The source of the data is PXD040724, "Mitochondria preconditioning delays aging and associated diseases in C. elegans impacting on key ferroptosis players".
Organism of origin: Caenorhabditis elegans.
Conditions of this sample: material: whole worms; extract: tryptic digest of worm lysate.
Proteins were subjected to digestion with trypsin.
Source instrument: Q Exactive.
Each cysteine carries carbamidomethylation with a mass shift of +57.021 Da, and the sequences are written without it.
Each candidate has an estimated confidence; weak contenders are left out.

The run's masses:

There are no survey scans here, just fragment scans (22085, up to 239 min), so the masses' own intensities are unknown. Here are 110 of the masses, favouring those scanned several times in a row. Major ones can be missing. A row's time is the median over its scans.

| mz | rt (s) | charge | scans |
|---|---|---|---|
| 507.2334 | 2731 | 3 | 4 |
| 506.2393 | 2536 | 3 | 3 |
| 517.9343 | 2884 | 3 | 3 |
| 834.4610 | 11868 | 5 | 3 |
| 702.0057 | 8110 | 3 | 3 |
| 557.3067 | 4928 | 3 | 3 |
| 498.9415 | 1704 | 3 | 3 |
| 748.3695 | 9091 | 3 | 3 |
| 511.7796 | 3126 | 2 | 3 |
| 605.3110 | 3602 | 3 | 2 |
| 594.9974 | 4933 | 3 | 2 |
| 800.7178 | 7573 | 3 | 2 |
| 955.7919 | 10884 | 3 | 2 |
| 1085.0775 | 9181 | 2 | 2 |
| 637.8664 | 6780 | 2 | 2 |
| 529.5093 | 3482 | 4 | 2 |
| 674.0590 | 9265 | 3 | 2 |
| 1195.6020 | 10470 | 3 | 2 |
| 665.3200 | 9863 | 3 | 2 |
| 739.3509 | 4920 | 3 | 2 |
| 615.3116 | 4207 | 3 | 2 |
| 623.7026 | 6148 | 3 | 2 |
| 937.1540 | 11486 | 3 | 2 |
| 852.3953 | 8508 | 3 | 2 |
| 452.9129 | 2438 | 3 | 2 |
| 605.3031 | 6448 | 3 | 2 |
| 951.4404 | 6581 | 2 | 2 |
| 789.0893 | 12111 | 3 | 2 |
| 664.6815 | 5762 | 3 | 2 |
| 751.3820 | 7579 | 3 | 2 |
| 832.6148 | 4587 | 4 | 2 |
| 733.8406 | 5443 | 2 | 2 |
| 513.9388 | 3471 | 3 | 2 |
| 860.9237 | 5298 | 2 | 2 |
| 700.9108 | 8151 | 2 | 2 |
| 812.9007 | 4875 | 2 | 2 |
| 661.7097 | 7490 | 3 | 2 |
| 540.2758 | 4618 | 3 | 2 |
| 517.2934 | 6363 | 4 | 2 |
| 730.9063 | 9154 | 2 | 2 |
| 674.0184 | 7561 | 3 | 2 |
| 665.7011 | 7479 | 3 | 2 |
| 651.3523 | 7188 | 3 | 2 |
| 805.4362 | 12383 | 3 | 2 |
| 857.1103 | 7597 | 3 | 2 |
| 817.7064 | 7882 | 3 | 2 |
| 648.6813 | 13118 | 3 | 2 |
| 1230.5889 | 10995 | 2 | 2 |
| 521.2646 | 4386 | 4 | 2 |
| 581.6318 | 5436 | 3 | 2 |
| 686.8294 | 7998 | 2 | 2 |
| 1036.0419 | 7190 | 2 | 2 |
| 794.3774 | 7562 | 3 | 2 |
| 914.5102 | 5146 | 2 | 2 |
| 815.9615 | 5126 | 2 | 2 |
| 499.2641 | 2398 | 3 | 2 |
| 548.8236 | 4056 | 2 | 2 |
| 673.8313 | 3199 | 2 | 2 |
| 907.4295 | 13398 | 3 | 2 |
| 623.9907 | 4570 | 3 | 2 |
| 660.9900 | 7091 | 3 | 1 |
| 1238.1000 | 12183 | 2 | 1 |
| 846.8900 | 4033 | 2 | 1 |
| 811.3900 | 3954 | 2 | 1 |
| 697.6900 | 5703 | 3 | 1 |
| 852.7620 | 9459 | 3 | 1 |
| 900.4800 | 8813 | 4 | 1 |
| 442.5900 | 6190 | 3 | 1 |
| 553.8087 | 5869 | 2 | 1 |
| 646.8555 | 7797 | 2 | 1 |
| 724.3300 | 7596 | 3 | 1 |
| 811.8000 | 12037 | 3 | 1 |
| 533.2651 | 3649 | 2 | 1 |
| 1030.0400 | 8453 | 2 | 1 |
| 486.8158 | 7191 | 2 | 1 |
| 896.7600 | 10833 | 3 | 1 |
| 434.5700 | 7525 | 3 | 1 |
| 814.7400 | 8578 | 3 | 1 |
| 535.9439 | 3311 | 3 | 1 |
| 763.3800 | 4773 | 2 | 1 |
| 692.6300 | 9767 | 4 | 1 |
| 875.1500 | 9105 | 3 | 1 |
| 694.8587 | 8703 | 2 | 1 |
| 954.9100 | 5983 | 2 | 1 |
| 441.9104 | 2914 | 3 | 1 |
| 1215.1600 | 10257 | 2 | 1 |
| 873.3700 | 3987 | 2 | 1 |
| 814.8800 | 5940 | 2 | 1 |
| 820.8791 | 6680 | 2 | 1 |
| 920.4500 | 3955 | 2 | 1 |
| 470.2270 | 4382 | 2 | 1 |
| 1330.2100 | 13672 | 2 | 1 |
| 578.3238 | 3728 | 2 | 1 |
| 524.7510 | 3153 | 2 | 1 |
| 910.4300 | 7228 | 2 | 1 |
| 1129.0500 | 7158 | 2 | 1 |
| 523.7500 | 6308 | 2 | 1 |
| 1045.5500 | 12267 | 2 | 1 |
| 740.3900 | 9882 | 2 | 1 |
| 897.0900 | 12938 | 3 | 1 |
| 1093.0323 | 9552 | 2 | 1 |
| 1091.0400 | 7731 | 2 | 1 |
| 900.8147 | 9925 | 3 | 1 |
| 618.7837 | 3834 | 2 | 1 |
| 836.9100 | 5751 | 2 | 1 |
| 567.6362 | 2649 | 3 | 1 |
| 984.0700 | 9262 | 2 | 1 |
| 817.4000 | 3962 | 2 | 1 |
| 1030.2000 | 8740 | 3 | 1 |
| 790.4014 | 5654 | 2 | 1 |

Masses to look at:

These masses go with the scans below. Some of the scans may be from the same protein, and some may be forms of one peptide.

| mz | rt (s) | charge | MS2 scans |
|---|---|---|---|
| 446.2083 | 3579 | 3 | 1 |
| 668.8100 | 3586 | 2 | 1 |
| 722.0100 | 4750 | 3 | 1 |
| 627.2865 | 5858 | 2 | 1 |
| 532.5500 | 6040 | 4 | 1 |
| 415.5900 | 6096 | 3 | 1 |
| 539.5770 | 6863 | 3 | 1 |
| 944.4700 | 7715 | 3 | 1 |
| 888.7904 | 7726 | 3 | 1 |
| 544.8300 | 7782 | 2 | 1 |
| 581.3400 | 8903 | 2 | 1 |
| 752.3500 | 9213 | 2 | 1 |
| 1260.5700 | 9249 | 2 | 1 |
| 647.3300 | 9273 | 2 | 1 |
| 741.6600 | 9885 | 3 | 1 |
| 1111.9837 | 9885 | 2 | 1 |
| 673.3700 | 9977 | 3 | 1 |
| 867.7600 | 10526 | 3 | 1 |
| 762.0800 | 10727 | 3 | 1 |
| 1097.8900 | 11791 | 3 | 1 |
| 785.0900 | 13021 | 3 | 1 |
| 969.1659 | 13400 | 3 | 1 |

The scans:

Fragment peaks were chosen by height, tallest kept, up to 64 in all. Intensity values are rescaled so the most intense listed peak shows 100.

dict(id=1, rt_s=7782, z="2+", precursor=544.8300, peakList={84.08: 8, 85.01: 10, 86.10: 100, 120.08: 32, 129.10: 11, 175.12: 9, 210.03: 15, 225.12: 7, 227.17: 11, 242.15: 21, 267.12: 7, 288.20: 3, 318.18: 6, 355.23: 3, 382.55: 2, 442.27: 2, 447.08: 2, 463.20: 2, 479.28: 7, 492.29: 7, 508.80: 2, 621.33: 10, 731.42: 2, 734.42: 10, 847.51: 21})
Top hit: IQLLEFGLR
ID confidence: almost certain, 99%
Source protein: Nicotinate phosphoribosyltransferase (nprt-1, Q95XX1)
Ion assignments:
y1	175.12
y2	288.20
y4	492.29
y5	621.33
y6	734.42
y7	847.51
b2	242.15
b3	355.23
y8-H2O 2+	479.28
b2-NH3	225.12
int LL	227.17
int FGL	318.18
imm(L/I)	86.10
imm(F)	120.08

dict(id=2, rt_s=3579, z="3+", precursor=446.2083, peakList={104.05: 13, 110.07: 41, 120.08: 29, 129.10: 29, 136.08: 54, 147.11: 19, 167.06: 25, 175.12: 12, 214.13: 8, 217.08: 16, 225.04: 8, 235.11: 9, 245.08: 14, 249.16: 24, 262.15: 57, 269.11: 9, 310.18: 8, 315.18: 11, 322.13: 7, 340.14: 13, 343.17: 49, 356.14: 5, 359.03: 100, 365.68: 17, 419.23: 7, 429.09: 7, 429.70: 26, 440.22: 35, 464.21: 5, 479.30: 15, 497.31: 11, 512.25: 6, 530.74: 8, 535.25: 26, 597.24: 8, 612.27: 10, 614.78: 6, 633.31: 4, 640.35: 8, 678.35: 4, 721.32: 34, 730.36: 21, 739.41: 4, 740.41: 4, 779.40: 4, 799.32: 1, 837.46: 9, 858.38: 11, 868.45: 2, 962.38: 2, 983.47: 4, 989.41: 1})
Top hit: IYAMHWASDSR
ID confidence: almost certain, 99%
Source protein: Guanine nucleotide-binding protein subunit beta-1 (gpb-1, P17343)
Ion assignments:
y1	175.12
y2	262.15
y4	464.21
y5	535.25
y6	721.32
y7	858.38
y7 2+	429.70
y9 2+	530.74
y10 2+	612.27
a2	249.16
int AMH	340.14
imm(M)	104.05
imm(H)	110.07
imm(Y)	136.08

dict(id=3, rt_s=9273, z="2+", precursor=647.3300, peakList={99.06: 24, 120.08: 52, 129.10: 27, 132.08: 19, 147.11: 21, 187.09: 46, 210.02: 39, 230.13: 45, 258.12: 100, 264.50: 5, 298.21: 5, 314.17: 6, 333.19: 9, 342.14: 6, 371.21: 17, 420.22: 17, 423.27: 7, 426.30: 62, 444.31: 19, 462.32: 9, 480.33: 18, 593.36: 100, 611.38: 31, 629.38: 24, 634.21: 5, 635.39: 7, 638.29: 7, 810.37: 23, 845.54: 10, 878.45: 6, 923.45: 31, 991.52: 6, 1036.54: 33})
Top hit: AWLLDQFSWK
ID confidence: highly likely, 90%
Source protein: Nicotinate phosphoribosyltransferase (nprt-1, Q95XX1)
Ion assignments:
y1	147.11
y2	333.19
y3	420.22
y6	810.37
y7	923.45
y8	1036.54
b2	258.12
b3	371.21
y1-H2O	129.10
a2	230.13
imm(F)	120.08

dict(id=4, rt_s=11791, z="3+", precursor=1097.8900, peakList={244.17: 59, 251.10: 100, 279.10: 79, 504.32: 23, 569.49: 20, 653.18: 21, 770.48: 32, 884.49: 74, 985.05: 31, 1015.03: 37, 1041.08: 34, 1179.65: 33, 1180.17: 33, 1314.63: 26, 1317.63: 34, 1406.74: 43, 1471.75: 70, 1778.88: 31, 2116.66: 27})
Top hit: DYAENDQFQVLSLPYKDNTFALTIFLPK picked at isotope +1
ID confidence: about even, 40%
Lower-ranked matches: DYAEN[Deamidated]DQFQVLSLPYKDNTFALTIFLPK (less likely, 15%)
Source protein: Serpin domain-containing protein (srp-7, A9Z1L1), if the peptide is right
Ion assignments (best match):
y2	244.17
y4	504.32
y15 2+	884.49
y18 2+	1041.08
y24 2+	1406.74
b2	279.10
a2	251.10

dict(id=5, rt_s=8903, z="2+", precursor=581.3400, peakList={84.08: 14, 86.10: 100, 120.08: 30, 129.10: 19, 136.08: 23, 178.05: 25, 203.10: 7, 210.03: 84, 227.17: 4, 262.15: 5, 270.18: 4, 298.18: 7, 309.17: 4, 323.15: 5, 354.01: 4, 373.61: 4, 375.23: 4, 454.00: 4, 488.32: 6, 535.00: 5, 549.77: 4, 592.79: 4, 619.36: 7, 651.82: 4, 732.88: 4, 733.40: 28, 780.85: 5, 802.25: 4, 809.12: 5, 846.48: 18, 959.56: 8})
Top hit: TTLLNMLLSR
ID confidence: almost certain, 99%
Source protein: ABC transporter domain-containing protein (wht-2, P90746)
Ion assignments:
y2	262.15
y3	375.23
y4	488.32
y5	619.36
y6	733.40
y7	846.48
y8	959.56
b2	203.10
b3-H2O	298.18
int LL	227.17
imm(L/I)	86.10

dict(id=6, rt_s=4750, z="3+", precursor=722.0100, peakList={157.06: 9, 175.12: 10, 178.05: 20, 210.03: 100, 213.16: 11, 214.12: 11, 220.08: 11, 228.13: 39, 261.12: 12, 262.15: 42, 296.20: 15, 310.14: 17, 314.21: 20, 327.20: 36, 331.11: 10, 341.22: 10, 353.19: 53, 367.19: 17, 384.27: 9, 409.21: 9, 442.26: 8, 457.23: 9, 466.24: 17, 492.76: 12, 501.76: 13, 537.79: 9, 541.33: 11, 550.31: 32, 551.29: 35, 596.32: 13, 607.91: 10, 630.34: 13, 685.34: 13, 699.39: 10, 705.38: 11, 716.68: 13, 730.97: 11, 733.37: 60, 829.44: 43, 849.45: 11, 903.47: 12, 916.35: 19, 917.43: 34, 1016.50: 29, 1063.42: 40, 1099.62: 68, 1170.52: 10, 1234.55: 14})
Top hit: IRDNPHPTAVFFTCMDSR
ID confidence: highly likely, 90%
Source protein: Carbonic anhydrase (bca-2, D3NQA9)
Ion assignments:
y1	175.12
y2	262.15
y7	916.35
y8	1063.42
b5	596.32
b6	733.37
b6 2+	367.19
b8 2+	466.24
b9 2+	501.76
b10 2+	551.29
b8-H2O 2+	457.23
b9-H2O 2+	492.76
a6	705.38

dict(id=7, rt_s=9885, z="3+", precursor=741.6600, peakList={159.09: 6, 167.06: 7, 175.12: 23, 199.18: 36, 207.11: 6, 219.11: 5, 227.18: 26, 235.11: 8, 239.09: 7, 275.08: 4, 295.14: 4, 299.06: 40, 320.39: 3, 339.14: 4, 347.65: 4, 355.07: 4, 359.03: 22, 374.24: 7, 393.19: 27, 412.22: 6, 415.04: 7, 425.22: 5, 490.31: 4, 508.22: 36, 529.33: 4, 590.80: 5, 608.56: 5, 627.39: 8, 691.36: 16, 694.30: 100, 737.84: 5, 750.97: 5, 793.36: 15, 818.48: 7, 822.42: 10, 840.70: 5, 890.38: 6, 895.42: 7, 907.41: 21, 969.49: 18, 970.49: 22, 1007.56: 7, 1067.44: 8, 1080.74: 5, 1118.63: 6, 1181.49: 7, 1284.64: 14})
Top hit: LLFAGYDDFNCNVWDSMR
ID confidence: almost certain, 99%
Source protein: Guanine nucleotide-binding protein subunit beta-1 (gpb-1, P17343)
Ion assignments:
y1	175.12
y3	393.19
y4	508.22
y5	694.30
y5 2+	347.65
y6	793.36
y7	907.41
y8	1067.44
y9	1181.49
b2	227.18
b3	374.24
b8	895.42
y5-NH3 2+	339.14
y7-NH3	890.38
a2	199.18
int FA	219.11
int NC	275.08
imm(W)	159.09

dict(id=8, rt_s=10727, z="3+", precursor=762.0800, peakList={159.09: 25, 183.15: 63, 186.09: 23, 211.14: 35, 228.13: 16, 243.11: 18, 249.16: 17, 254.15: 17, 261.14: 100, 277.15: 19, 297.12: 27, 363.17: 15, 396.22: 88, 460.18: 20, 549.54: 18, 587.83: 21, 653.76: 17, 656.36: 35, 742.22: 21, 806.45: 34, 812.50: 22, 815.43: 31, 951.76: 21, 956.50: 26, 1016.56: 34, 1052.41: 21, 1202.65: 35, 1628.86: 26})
Top hit: LYQFLHTLWLQNAPIGQLE
ID confidence: highly likely, 90%
Source protein: Nicotinate phosphoribosyltransferase (nprt-1, Q95XX1)
Ion assignments:
y2	261.14
y6	656.36
b2	277.15
b8	1016.56
b9	1202.65
b13	1628.86
a2	249.16
int NAPI	396.22
imm(W)	159.09

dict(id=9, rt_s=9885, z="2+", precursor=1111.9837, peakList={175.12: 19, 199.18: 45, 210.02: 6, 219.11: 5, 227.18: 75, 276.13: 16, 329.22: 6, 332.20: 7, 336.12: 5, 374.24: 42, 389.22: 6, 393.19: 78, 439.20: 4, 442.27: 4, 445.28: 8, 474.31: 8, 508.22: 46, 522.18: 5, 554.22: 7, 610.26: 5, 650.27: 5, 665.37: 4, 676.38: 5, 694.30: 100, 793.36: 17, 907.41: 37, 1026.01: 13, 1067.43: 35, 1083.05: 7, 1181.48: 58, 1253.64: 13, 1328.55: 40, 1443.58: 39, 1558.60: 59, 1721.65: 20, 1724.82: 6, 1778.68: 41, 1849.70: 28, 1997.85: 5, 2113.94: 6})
The same neutral mass as scan 7, at another charge and at about the same time. Shared peaks include that scan's b3, y1, y3, y4, y5, y6, y7 and y9.
Top hit: LLFAGYDDFNCNVWDSMR
ID confidence: almost certain, 99%
Source protein: Guanine nucleotide-binding protein subunit beta-1 (gpb-1, P17343)
Ion assignments:
y1	175.12
y3	393.19
y4	508.22
y5	694.30
y6	793.36
y7	907.41
y9	1181.48
y10	1328.55
y11	1443.58
y12	1558.60
y13	1721.65
y14	1778.68
b2	227.18
b3	374.24
b4	445.28
b6	665.37
a2	199.18
int FA	219.11
int FAG	276.13
int LFA	332.20
int GYD	336.12
int LFAG	389.22
int FAGY	439.20

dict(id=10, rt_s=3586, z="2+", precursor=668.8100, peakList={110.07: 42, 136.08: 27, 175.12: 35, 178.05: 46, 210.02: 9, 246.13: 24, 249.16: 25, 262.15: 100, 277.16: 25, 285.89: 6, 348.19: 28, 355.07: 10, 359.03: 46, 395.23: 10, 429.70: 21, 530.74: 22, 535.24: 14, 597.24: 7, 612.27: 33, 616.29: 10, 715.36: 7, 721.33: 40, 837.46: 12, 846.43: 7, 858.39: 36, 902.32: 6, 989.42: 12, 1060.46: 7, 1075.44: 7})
Same neutral mass as scan 2, at another charge and at about the same time. Shared peaks include that scan's y1, y2, y5, y6, y7, y7 2+, y9 2+ and y10 2+.
Top hit: IYAMHWASDSR
ID confidence: almost certain, 99%
Source protein: Guanine nucleotide-binding protein subunit beta-1 (gpb-1, P17343)
Ion assignments:
y1	175.12
y2	262.15
y5	535.24
y6	721.33
y7	858.39
y7 2+	429.70
y8	989.42
y9	1060.46
y9 2+	530.74
y10 2+	612.27
b2	277.16
b3	348.19
b5	616.29
a2	249.16
imm(H)	110.07
imm(Y)	136.08

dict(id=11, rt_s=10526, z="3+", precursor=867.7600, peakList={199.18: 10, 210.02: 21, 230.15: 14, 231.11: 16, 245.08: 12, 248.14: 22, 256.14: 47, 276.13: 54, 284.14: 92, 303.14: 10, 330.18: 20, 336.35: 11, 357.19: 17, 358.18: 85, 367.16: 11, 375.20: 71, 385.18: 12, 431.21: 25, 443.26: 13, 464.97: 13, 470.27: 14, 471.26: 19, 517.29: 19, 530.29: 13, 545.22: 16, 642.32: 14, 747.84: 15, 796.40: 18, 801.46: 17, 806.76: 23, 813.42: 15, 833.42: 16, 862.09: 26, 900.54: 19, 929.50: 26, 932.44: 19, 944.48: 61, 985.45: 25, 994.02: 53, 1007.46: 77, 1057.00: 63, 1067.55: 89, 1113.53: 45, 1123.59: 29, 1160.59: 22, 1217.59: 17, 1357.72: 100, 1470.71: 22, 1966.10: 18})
Top hit: QFVLVDESNVEELIDEVEKHQT picked at isotope +1
ID confidence: highly likely, 90%
Source protein: Carbonic anhydrase (bca-2, D3NQA9)
Ion assignments:
y3	385.18
y5	642.32
y8	985.45
y17 2+	1007.46
y18 2+	1057.00
y19 2+	1113.53
b2	276.13
b3	375.20
b3-H2O	357.19
b3-NH3	358.18
b4-H2O	470.27
b4-NH3	471.26
b7-H2O	813.42
a2	248.14

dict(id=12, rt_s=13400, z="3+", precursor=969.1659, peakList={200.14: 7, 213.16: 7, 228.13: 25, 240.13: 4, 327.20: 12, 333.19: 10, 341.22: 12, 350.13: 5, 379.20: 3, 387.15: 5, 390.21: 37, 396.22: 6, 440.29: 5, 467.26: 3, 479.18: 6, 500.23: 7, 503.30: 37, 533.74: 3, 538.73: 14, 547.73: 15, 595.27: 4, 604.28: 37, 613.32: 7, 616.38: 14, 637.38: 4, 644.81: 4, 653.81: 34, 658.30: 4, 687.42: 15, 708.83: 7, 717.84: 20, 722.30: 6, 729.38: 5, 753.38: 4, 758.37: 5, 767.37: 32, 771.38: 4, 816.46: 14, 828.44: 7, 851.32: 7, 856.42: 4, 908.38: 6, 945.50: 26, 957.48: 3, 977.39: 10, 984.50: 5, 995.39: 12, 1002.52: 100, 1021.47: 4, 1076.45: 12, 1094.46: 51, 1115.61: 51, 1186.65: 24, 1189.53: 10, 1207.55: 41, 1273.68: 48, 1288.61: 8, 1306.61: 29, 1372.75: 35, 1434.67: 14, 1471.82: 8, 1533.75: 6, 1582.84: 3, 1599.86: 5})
Top hit: DAYEKDEGSVLVQVVSAIGEEAILGWK
ID confidence: almost certain, 99%
Source protein: Eukaryotic translation initiation factor 5A-2 (iff-2, Q20751)
Ion assignments:
y2	333.19
y3	390.21
y4	503.30
y5	616.38
y6	687.42
y7	816.46
y8	945.50
y9	1002.52
y10	1115.61
y11	1186.65
y12	1273.68
y13	1372.75
y14	1471.82
b3	350.13
b4	479.18
b6	722.30
b9	995.39
b10	1094.46
b10 2+	547.73
b11	1207.55
b11 2+	604.28
b12	1306.61
b12 2+	653.81
b13	1434.67
b13 2+	717.84
b14	1533.75
b14 2+	767.37
y9-H2O	984.50
y15-NH3	1582.84
b9-H2O	977.39
b10-H2O	1076.45
b10-H2O 2+	538.73
b11-H2O	1189.53
b11-H2O 2+	595.27
b12-H2O	1288.61
b12-H2O 2+	644.81
b13-H2O 2+	708.83
b14-H2O 2+	758.37
int VQ-CO	200.14
int VL	213.16
int VQ	228.13
int VQV	327.20
int LVQ	341.22
int GEEA	387.15
int VLVQ	440.29

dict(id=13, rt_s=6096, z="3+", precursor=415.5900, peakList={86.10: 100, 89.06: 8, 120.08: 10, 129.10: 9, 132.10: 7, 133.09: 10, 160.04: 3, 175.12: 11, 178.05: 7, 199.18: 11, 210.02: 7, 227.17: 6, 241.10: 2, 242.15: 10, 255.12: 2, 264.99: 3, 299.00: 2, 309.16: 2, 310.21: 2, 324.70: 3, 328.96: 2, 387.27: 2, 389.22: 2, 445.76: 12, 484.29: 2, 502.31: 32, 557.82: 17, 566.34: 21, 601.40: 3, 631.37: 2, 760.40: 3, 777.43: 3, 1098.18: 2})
Against scan 1, the neutral mass is about 156.10 Da heavier. Shared peaks include that scan's b2 and y1. Moved by the same mass: scan 1's y5 to 777.43 (y6 here).
Top hit: IQLLEFGLRR
ID confidence: highly likely, 90%
Source protein: Nicotinate phosphoribosyltransferase (nprt-1, Q95XX1)
Ion assignments:
y1	175.12
y5 2+	324.70
y6	777.43
y6 2+	389.22
y7 2+	445.76
y8 2+	502.31
y9 2+	566.34
b2	242.15
y4-NH3	484.29
y5-NH3	631.37
y6-NH3	760.40
y9-NH3 2+	557.82
int LL-CO	199.18
int LL	227.17
imm(L/I)	86.10
imm(F)	120.08

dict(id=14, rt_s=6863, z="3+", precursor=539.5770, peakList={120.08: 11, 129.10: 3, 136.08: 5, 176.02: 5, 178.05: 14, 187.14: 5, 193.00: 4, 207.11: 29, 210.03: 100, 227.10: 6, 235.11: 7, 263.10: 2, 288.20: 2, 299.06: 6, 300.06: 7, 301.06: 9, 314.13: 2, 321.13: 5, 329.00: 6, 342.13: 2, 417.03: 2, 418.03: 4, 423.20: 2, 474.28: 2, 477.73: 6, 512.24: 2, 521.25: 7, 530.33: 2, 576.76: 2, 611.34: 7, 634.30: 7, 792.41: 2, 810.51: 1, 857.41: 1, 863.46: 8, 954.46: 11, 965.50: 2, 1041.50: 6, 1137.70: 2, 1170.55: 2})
Top hit: SFDPESPMDHWLR
ID confidence: almost certain, 99%
Source protein: Carbonic anhydrase (bca-2, D3NQA9)
Ion assignments:
y2	288.20
y3	474.28
y4	611.34
y6	857.41
y7	954.46
y7 2+	477.73
y8	1041.50
y8 2+	521.25
y10 2+	634.30
y10 3+	423.20
b2	235.11
y8-H2O 2+	512.24
y9-H2O 2+	576.76
a2	207.11
int PES	314.13
int DPE	342.13
imm(F)	120.08

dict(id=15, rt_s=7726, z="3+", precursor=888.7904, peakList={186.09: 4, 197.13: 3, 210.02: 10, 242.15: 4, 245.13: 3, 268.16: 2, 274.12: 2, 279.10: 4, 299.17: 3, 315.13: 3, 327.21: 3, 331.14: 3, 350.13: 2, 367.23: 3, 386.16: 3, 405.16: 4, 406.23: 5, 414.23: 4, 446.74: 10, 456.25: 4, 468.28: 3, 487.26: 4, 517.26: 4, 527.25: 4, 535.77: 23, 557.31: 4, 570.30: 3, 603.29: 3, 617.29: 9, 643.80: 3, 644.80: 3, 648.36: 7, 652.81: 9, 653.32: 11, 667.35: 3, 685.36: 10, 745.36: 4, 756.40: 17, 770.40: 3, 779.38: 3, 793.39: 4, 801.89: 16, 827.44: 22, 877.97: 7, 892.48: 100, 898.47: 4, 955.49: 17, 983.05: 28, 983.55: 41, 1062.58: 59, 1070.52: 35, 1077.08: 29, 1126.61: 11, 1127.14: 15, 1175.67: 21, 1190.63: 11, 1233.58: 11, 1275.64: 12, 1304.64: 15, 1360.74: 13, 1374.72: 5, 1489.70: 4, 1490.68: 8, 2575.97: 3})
Top hit: RAVETQAAQDYAGQLGIPFLETSAK
ID confidence: almost certain, 99%
Source protein: RAB family (rab-1, Q9UAQ6)
Ion assignments:
y4	406.23
y6	648.36
y8	892.48
y8 2+	446.74
y10	1062.58
y11	1175.67
y13	1360.74
b3	327.21
b4	456.25
b5	557.31
b6	685.36
b7	756.40
b8	827.44
b8 2+	414.23
b9	955.49
b10	1070.52
b10 2+	535.77
b11	1233.58
b11 2+	617.29
b12	1304.64
b12 2+	652.81
b14	1489.70
b14 2+	745.36
b15 2+	801.89
y5-H2O	517.26
b6-H2O	667.35
b10-NH3 2+	527.25
b12-H2O 2+	643.80
b15-NH3 2+	793.39
int GQ	186.09
int QL	242.15
int PF	245.13
int GIP	268.16
int DY	279.10
int GQL	299.17
int AQD	315.13
int DYA	350.13
int AAQD	386.16
int PFLE	487.26
b12 2+ M+1	653.32

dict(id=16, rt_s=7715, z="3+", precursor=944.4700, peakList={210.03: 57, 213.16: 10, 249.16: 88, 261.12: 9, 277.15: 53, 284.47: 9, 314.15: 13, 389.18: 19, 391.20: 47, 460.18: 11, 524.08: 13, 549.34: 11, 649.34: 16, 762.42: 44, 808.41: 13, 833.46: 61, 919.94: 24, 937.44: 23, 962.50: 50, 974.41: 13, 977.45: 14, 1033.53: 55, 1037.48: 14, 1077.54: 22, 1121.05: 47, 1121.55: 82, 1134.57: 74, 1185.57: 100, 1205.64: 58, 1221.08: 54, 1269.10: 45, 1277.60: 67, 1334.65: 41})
Top hit: LYNAGASSLDFDNKEATAEAINNFVR picked at isotope +1
ID confidence: almost certain, 99%
Source protein: Serpin domain-containing protein (srp-7, A9Z1L1)
Ion assignments:
y5	649.34
y6	762.42
y7	833.46
y8	962.50
y9	1033.53
y10	1134.57
y11	1205.64
y12	1334.65
y16 2+	919.94
y17 2+	977.45
y19 2+	1077.54
y20 2+	1121.05
y24 2+	1277.60
b2	277.15
b3	391.20
y24-NH3 2+	1269.10
a2	249.16
int NAGA	314.15
y20 2+ M+1	1121.55

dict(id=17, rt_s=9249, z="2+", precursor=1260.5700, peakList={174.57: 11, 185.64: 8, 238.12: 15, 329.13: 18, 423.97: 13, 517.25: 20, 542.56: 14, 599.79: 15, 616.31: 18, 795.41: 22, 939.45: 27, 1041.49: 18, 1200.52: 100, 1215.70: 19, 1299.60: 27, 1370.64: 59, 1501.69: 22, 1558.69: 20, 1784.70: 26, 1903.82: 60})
Top hit: VSCLGVTEDGMAVCTGSWDSFLK picked at isotope +1
ID confidence: highly likely, 90%
Source protein: Guanine nucleotide-binding protein subunit beta-1 (gpb-1, P17343)
Ion assignments:
y6	795.41
y8	939.45
y10	1200.52
y11	1299.60
y12	1370.64
y13	1501.69
y14	1558.69
y17	1903.82
b5	517.25
b6	616.31
b3-H2O	329.13

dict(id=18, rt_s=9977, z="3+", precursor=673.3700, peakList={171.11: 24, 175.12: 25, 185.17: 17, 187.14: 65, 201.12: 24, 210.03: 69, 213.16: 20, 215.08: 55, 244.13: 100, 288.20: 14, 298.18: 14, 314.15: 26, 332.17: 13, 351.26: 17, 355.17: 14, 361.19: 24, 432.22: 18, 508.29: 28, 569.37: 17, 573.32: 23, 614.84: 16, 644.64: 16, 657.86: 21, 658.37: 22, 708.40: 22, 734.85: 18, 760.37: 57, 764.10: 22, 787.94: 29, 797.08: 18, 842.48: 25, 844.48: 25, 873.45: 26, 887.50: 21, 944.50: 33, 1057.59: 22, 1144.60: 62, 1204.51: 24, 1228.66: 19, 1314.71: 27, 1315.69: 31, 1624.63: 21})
Top hit: SGVVNFVAVSLALHDLGYR picked at isotope +1
ID confidence: highly likely, 95%
Source protein: Nicotinate phosphoribosyltransferase (nprt-1, Q95XX1)
Ion assignments:
y1	175.12
y4	508.29
y6	760.37
y7	873.45
y8	944.50
y9	1057.59
y10	1144.60
y12	1314.71
y12 2+	657.86
y16 2+	887.50
b3	244.13
int VNF	361.19
y12 2+ M+1	658.37

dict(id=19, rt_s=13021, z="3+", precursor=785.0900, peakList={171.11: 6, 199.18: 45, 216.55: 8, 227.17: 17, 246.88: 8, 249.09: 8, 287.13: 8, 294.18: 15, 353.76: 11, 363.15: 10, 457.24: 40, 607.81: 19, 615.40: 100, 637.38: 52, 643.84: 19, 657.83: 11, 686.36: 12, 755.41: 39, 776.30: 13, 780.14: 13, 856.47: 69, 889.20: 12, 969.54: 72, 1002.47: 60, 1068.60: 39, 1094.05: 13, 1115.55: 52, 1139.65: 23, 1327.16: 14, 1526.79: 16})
Top hit: IIGSDSINSDLVAVLTNALYFK
ID confidence: almost certain, 99%
Source protein: Serpin domain-containing protein (srp-7, A9Z1L1)
Ion assignments:
y2	294.18
y3	457.24
y6	755.41
y8	969.54
y9	1068.60
y10	1139.65
b2	227.17
b7	686.36
b10	1002.47
b11	1115.55
a2	199.18
int IG	171.11
int TNA	287.13

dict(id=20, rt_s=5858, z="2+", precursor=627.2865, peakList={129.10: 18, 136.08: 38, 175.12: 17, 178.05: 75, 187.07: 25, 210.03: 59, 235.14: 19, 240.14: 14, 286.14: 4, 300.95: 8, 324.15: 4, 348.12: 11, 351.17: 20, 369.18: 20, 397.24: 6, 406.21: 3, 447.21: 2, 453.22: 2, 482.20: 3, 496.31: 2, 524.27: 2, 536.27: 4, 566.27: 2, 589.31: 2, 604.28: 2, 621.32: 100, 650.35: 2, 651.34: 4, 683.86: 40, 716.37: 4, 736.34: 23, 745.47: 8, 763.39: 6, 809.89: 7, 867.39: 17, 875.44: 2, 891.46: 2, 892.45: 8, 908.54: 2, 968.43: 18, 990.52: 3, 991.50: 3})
Top hit: EGVTMDPAMFR
ID confidence: almost certain, 99%
Source protein: NADH dehydrogenase [ubiquinone] 1 beta subcomplex subunit 4 (nuo-6, Q23098)
Ion assignments:
y1	175.12
y3	453.22
y4	524.27
y5	621.32
y6	736.34
y7	867.39
y8	968.43
b2	187.07
b3	286.14
y5-NH3	604.28
b4-H2O	369.18
int TMD	348.12
int PAMF	447.21

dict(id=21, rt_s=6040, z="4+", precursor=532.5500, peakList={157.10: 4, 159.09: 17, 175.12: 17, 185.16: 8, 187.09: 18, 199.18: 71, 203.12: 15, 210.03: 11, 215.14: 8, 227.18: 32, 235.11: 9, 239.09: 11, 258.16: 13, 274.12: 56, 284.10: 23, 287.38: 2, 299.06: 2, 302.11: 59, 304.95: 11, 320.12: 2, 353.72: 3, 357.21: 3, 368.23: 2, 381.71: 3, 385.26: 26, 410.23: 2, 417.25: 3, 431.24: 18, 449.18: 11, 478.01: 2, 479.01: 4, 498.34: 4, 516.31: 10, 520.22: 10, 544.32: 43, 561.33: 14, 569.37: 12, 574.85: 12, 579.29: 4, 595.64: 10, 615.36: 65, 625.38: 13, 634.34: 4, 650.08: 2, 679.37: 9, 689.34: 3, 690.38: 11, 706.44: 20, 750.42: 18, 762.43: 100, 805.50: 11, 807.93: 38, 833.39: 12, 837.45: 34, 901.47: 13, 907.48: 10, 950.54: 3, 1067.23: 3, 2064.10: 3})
Top hit: LIVWDSYTTNKVHAIPLR picked at isotope +1
ID confidence: almost certain, 99%
Source protein: Guanine nucleotide-binding protein subunit beta-1 (gpb-1, P17343)
Ion assignments:
y1	175.12
y3	385.26
y4	498.34
y5	569.37
y6	706.44
y6 2+	353.72
y7	805.50
y10 2+	574.85
y11 2+	625.38
y11 3+	417.25
y13 2+	750.42
y14 2+	807.93
b2	227.18
y3-NH3	368.23
a2	199.18
imm(W)	159.09

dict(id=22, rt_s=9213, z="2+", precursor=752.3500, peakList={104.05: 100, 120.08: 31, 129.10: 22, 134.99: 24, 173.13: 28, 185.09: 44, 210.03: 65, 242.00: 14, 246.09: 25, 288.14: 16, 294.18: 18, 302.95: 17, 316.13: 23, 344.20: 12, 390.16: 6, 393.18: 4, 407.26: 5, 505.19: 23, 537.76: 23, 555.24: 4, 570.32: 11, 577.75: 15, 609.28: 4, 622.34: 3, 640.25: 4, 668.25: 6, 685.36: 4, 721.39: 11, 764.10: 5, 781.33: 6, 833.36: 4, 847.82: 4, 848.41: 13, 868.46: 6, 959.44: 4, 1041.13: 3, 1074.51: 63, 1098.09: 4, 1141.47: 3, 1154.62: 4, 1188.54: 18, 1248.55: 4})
Top hit: [Acetyl]-AAMNPEYDYLFK
ID confidence: highly likely, 90%
Source protein: RAB family (rab-1, Q9UAQ6)
Ion assignments:
y2	294.18
y3	407.26
y4	570.32
y5	685.36
y6	848.41
y8	1074.51
y8 2+	537.76
y9	1188.54
b2	185.09
b3	316.13
y1-H2O	129.10
y7-H2O	959.44
a3	288.14
int MN	246.09
int PEY	390.16
int PEYD	505.19
int YDYL	555.24
int PEYDY	668.25
int PEYDYL	781.33
imm(M)	104.05
imm(F)	120.08

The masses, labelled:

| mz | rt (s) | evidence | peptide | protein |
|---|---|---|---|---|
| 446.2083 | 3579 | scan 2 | IYAMHWASDSR | gpb-1 |
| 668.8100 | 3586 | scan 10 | IYAMHWASDSR | gpb-1 |
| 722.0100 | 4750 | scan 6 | IRDNPHPTAVFFTCMDSR | bca-2 |
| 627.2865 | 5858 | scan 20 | EGVTMDPAMFR | nuo-6 |
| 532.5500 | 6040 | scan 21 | LIVWDSYTTNKVHAIPLR picked at isotope +1 | gpb-1 |
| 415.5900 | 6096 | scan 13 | IQLLEFGLRR | nprt-1 |
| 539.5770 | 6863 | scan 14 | SFDPESPMDHWLR | bca-2 |
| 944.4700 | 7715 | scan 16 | LYNAGASSLDFDNKEATAEAINNFVR picked at isotope +1 | srp-7 |
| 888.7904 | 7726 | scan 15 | RAVETQAAQDYAGQLGIPFLETSAK | rab-1 |
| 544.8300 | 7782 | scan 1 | IQLLEFGLR | nprt-1 |
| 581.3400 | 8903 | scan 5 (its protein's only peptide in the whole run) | TTLLNMLLSR | wht-2 (rests on one peptide) |
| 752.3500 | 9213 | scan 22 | [Acetyl]-AAMNPEYDYLFK | rab-1 |
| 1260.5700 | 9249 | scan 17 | VSCLGVTEDGMAVCTGSWDSFLK picked at isotope +1 | gpb-1 |
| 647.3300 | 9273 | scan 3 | AWLLDQFSWK | nprt-1 |
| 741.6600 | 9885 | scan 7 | LLFAGYDDFNCNVWDSMR | gpb-1 |
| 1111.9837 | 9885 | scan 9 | LLFAGYDDFNCNVWDSMR | gpb-1 |
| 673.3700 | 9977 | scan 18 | SGVVNFVAVSLALHDLGYR picked at isotope +1 | nprt-1 |
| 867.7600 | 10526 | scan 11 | QFVLVDESNVEELIDEVEKHQT picked at isotope +1 | bca-2 |
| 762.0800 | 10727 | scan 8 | LYQFLHTLWLQNAPIGQLE | nprt-1 |
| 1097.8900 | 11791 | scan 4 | DYAENDQFQVLSLPYKDNTFALTIFLPK picked at isotope +1 (only a guess) | srp-7, if the peptide is right |
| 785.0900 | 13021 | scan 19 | IIGSDSINSDLVAVLTNALYFK | srp-7 |
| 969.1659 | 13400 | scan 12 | DAYEKDEGSVLVQVVSAIGEEAILGWK | iff-2 |

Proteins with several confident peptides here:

- Scans 1, 3, 8, 13 and 18: 5 peptides of Nicotinate phosphoribosyltransferase (nprt-1, Q95XX1). These scans cover residues 178-187, 265-274, 311-329 and 544-562 of its 562 residues.
- Scans 2, 7, 9, 10, 17 and 21: 4 peptides of Guanine nucleotide-binding protein subunit beta-1 (gpb-1, P17343). These scans cover residues 58-68, 79-96, 284-301 and 315-337 of its 340 residues.
- Scans 6, 11 and 14: 3 peptides of Carbonic anhydrase (bca-2, D3NQA9). These scans cover residues 29-46, 172-184 and 283-304 of its 304 residues.
- Scans 15 and 22: 2 peptides of RAB family (rab-1, Q9UAQ6). These scans cover residues 2-13 and 132-156 of its 205 residues.
- Scans 16 and 19: 2 peptides of Serpin domain-containing protein (srp-7, A9Z1L1). These scans cover residues 116-141 and 151-172 of its 373 residues. Scan 4 may belong here too.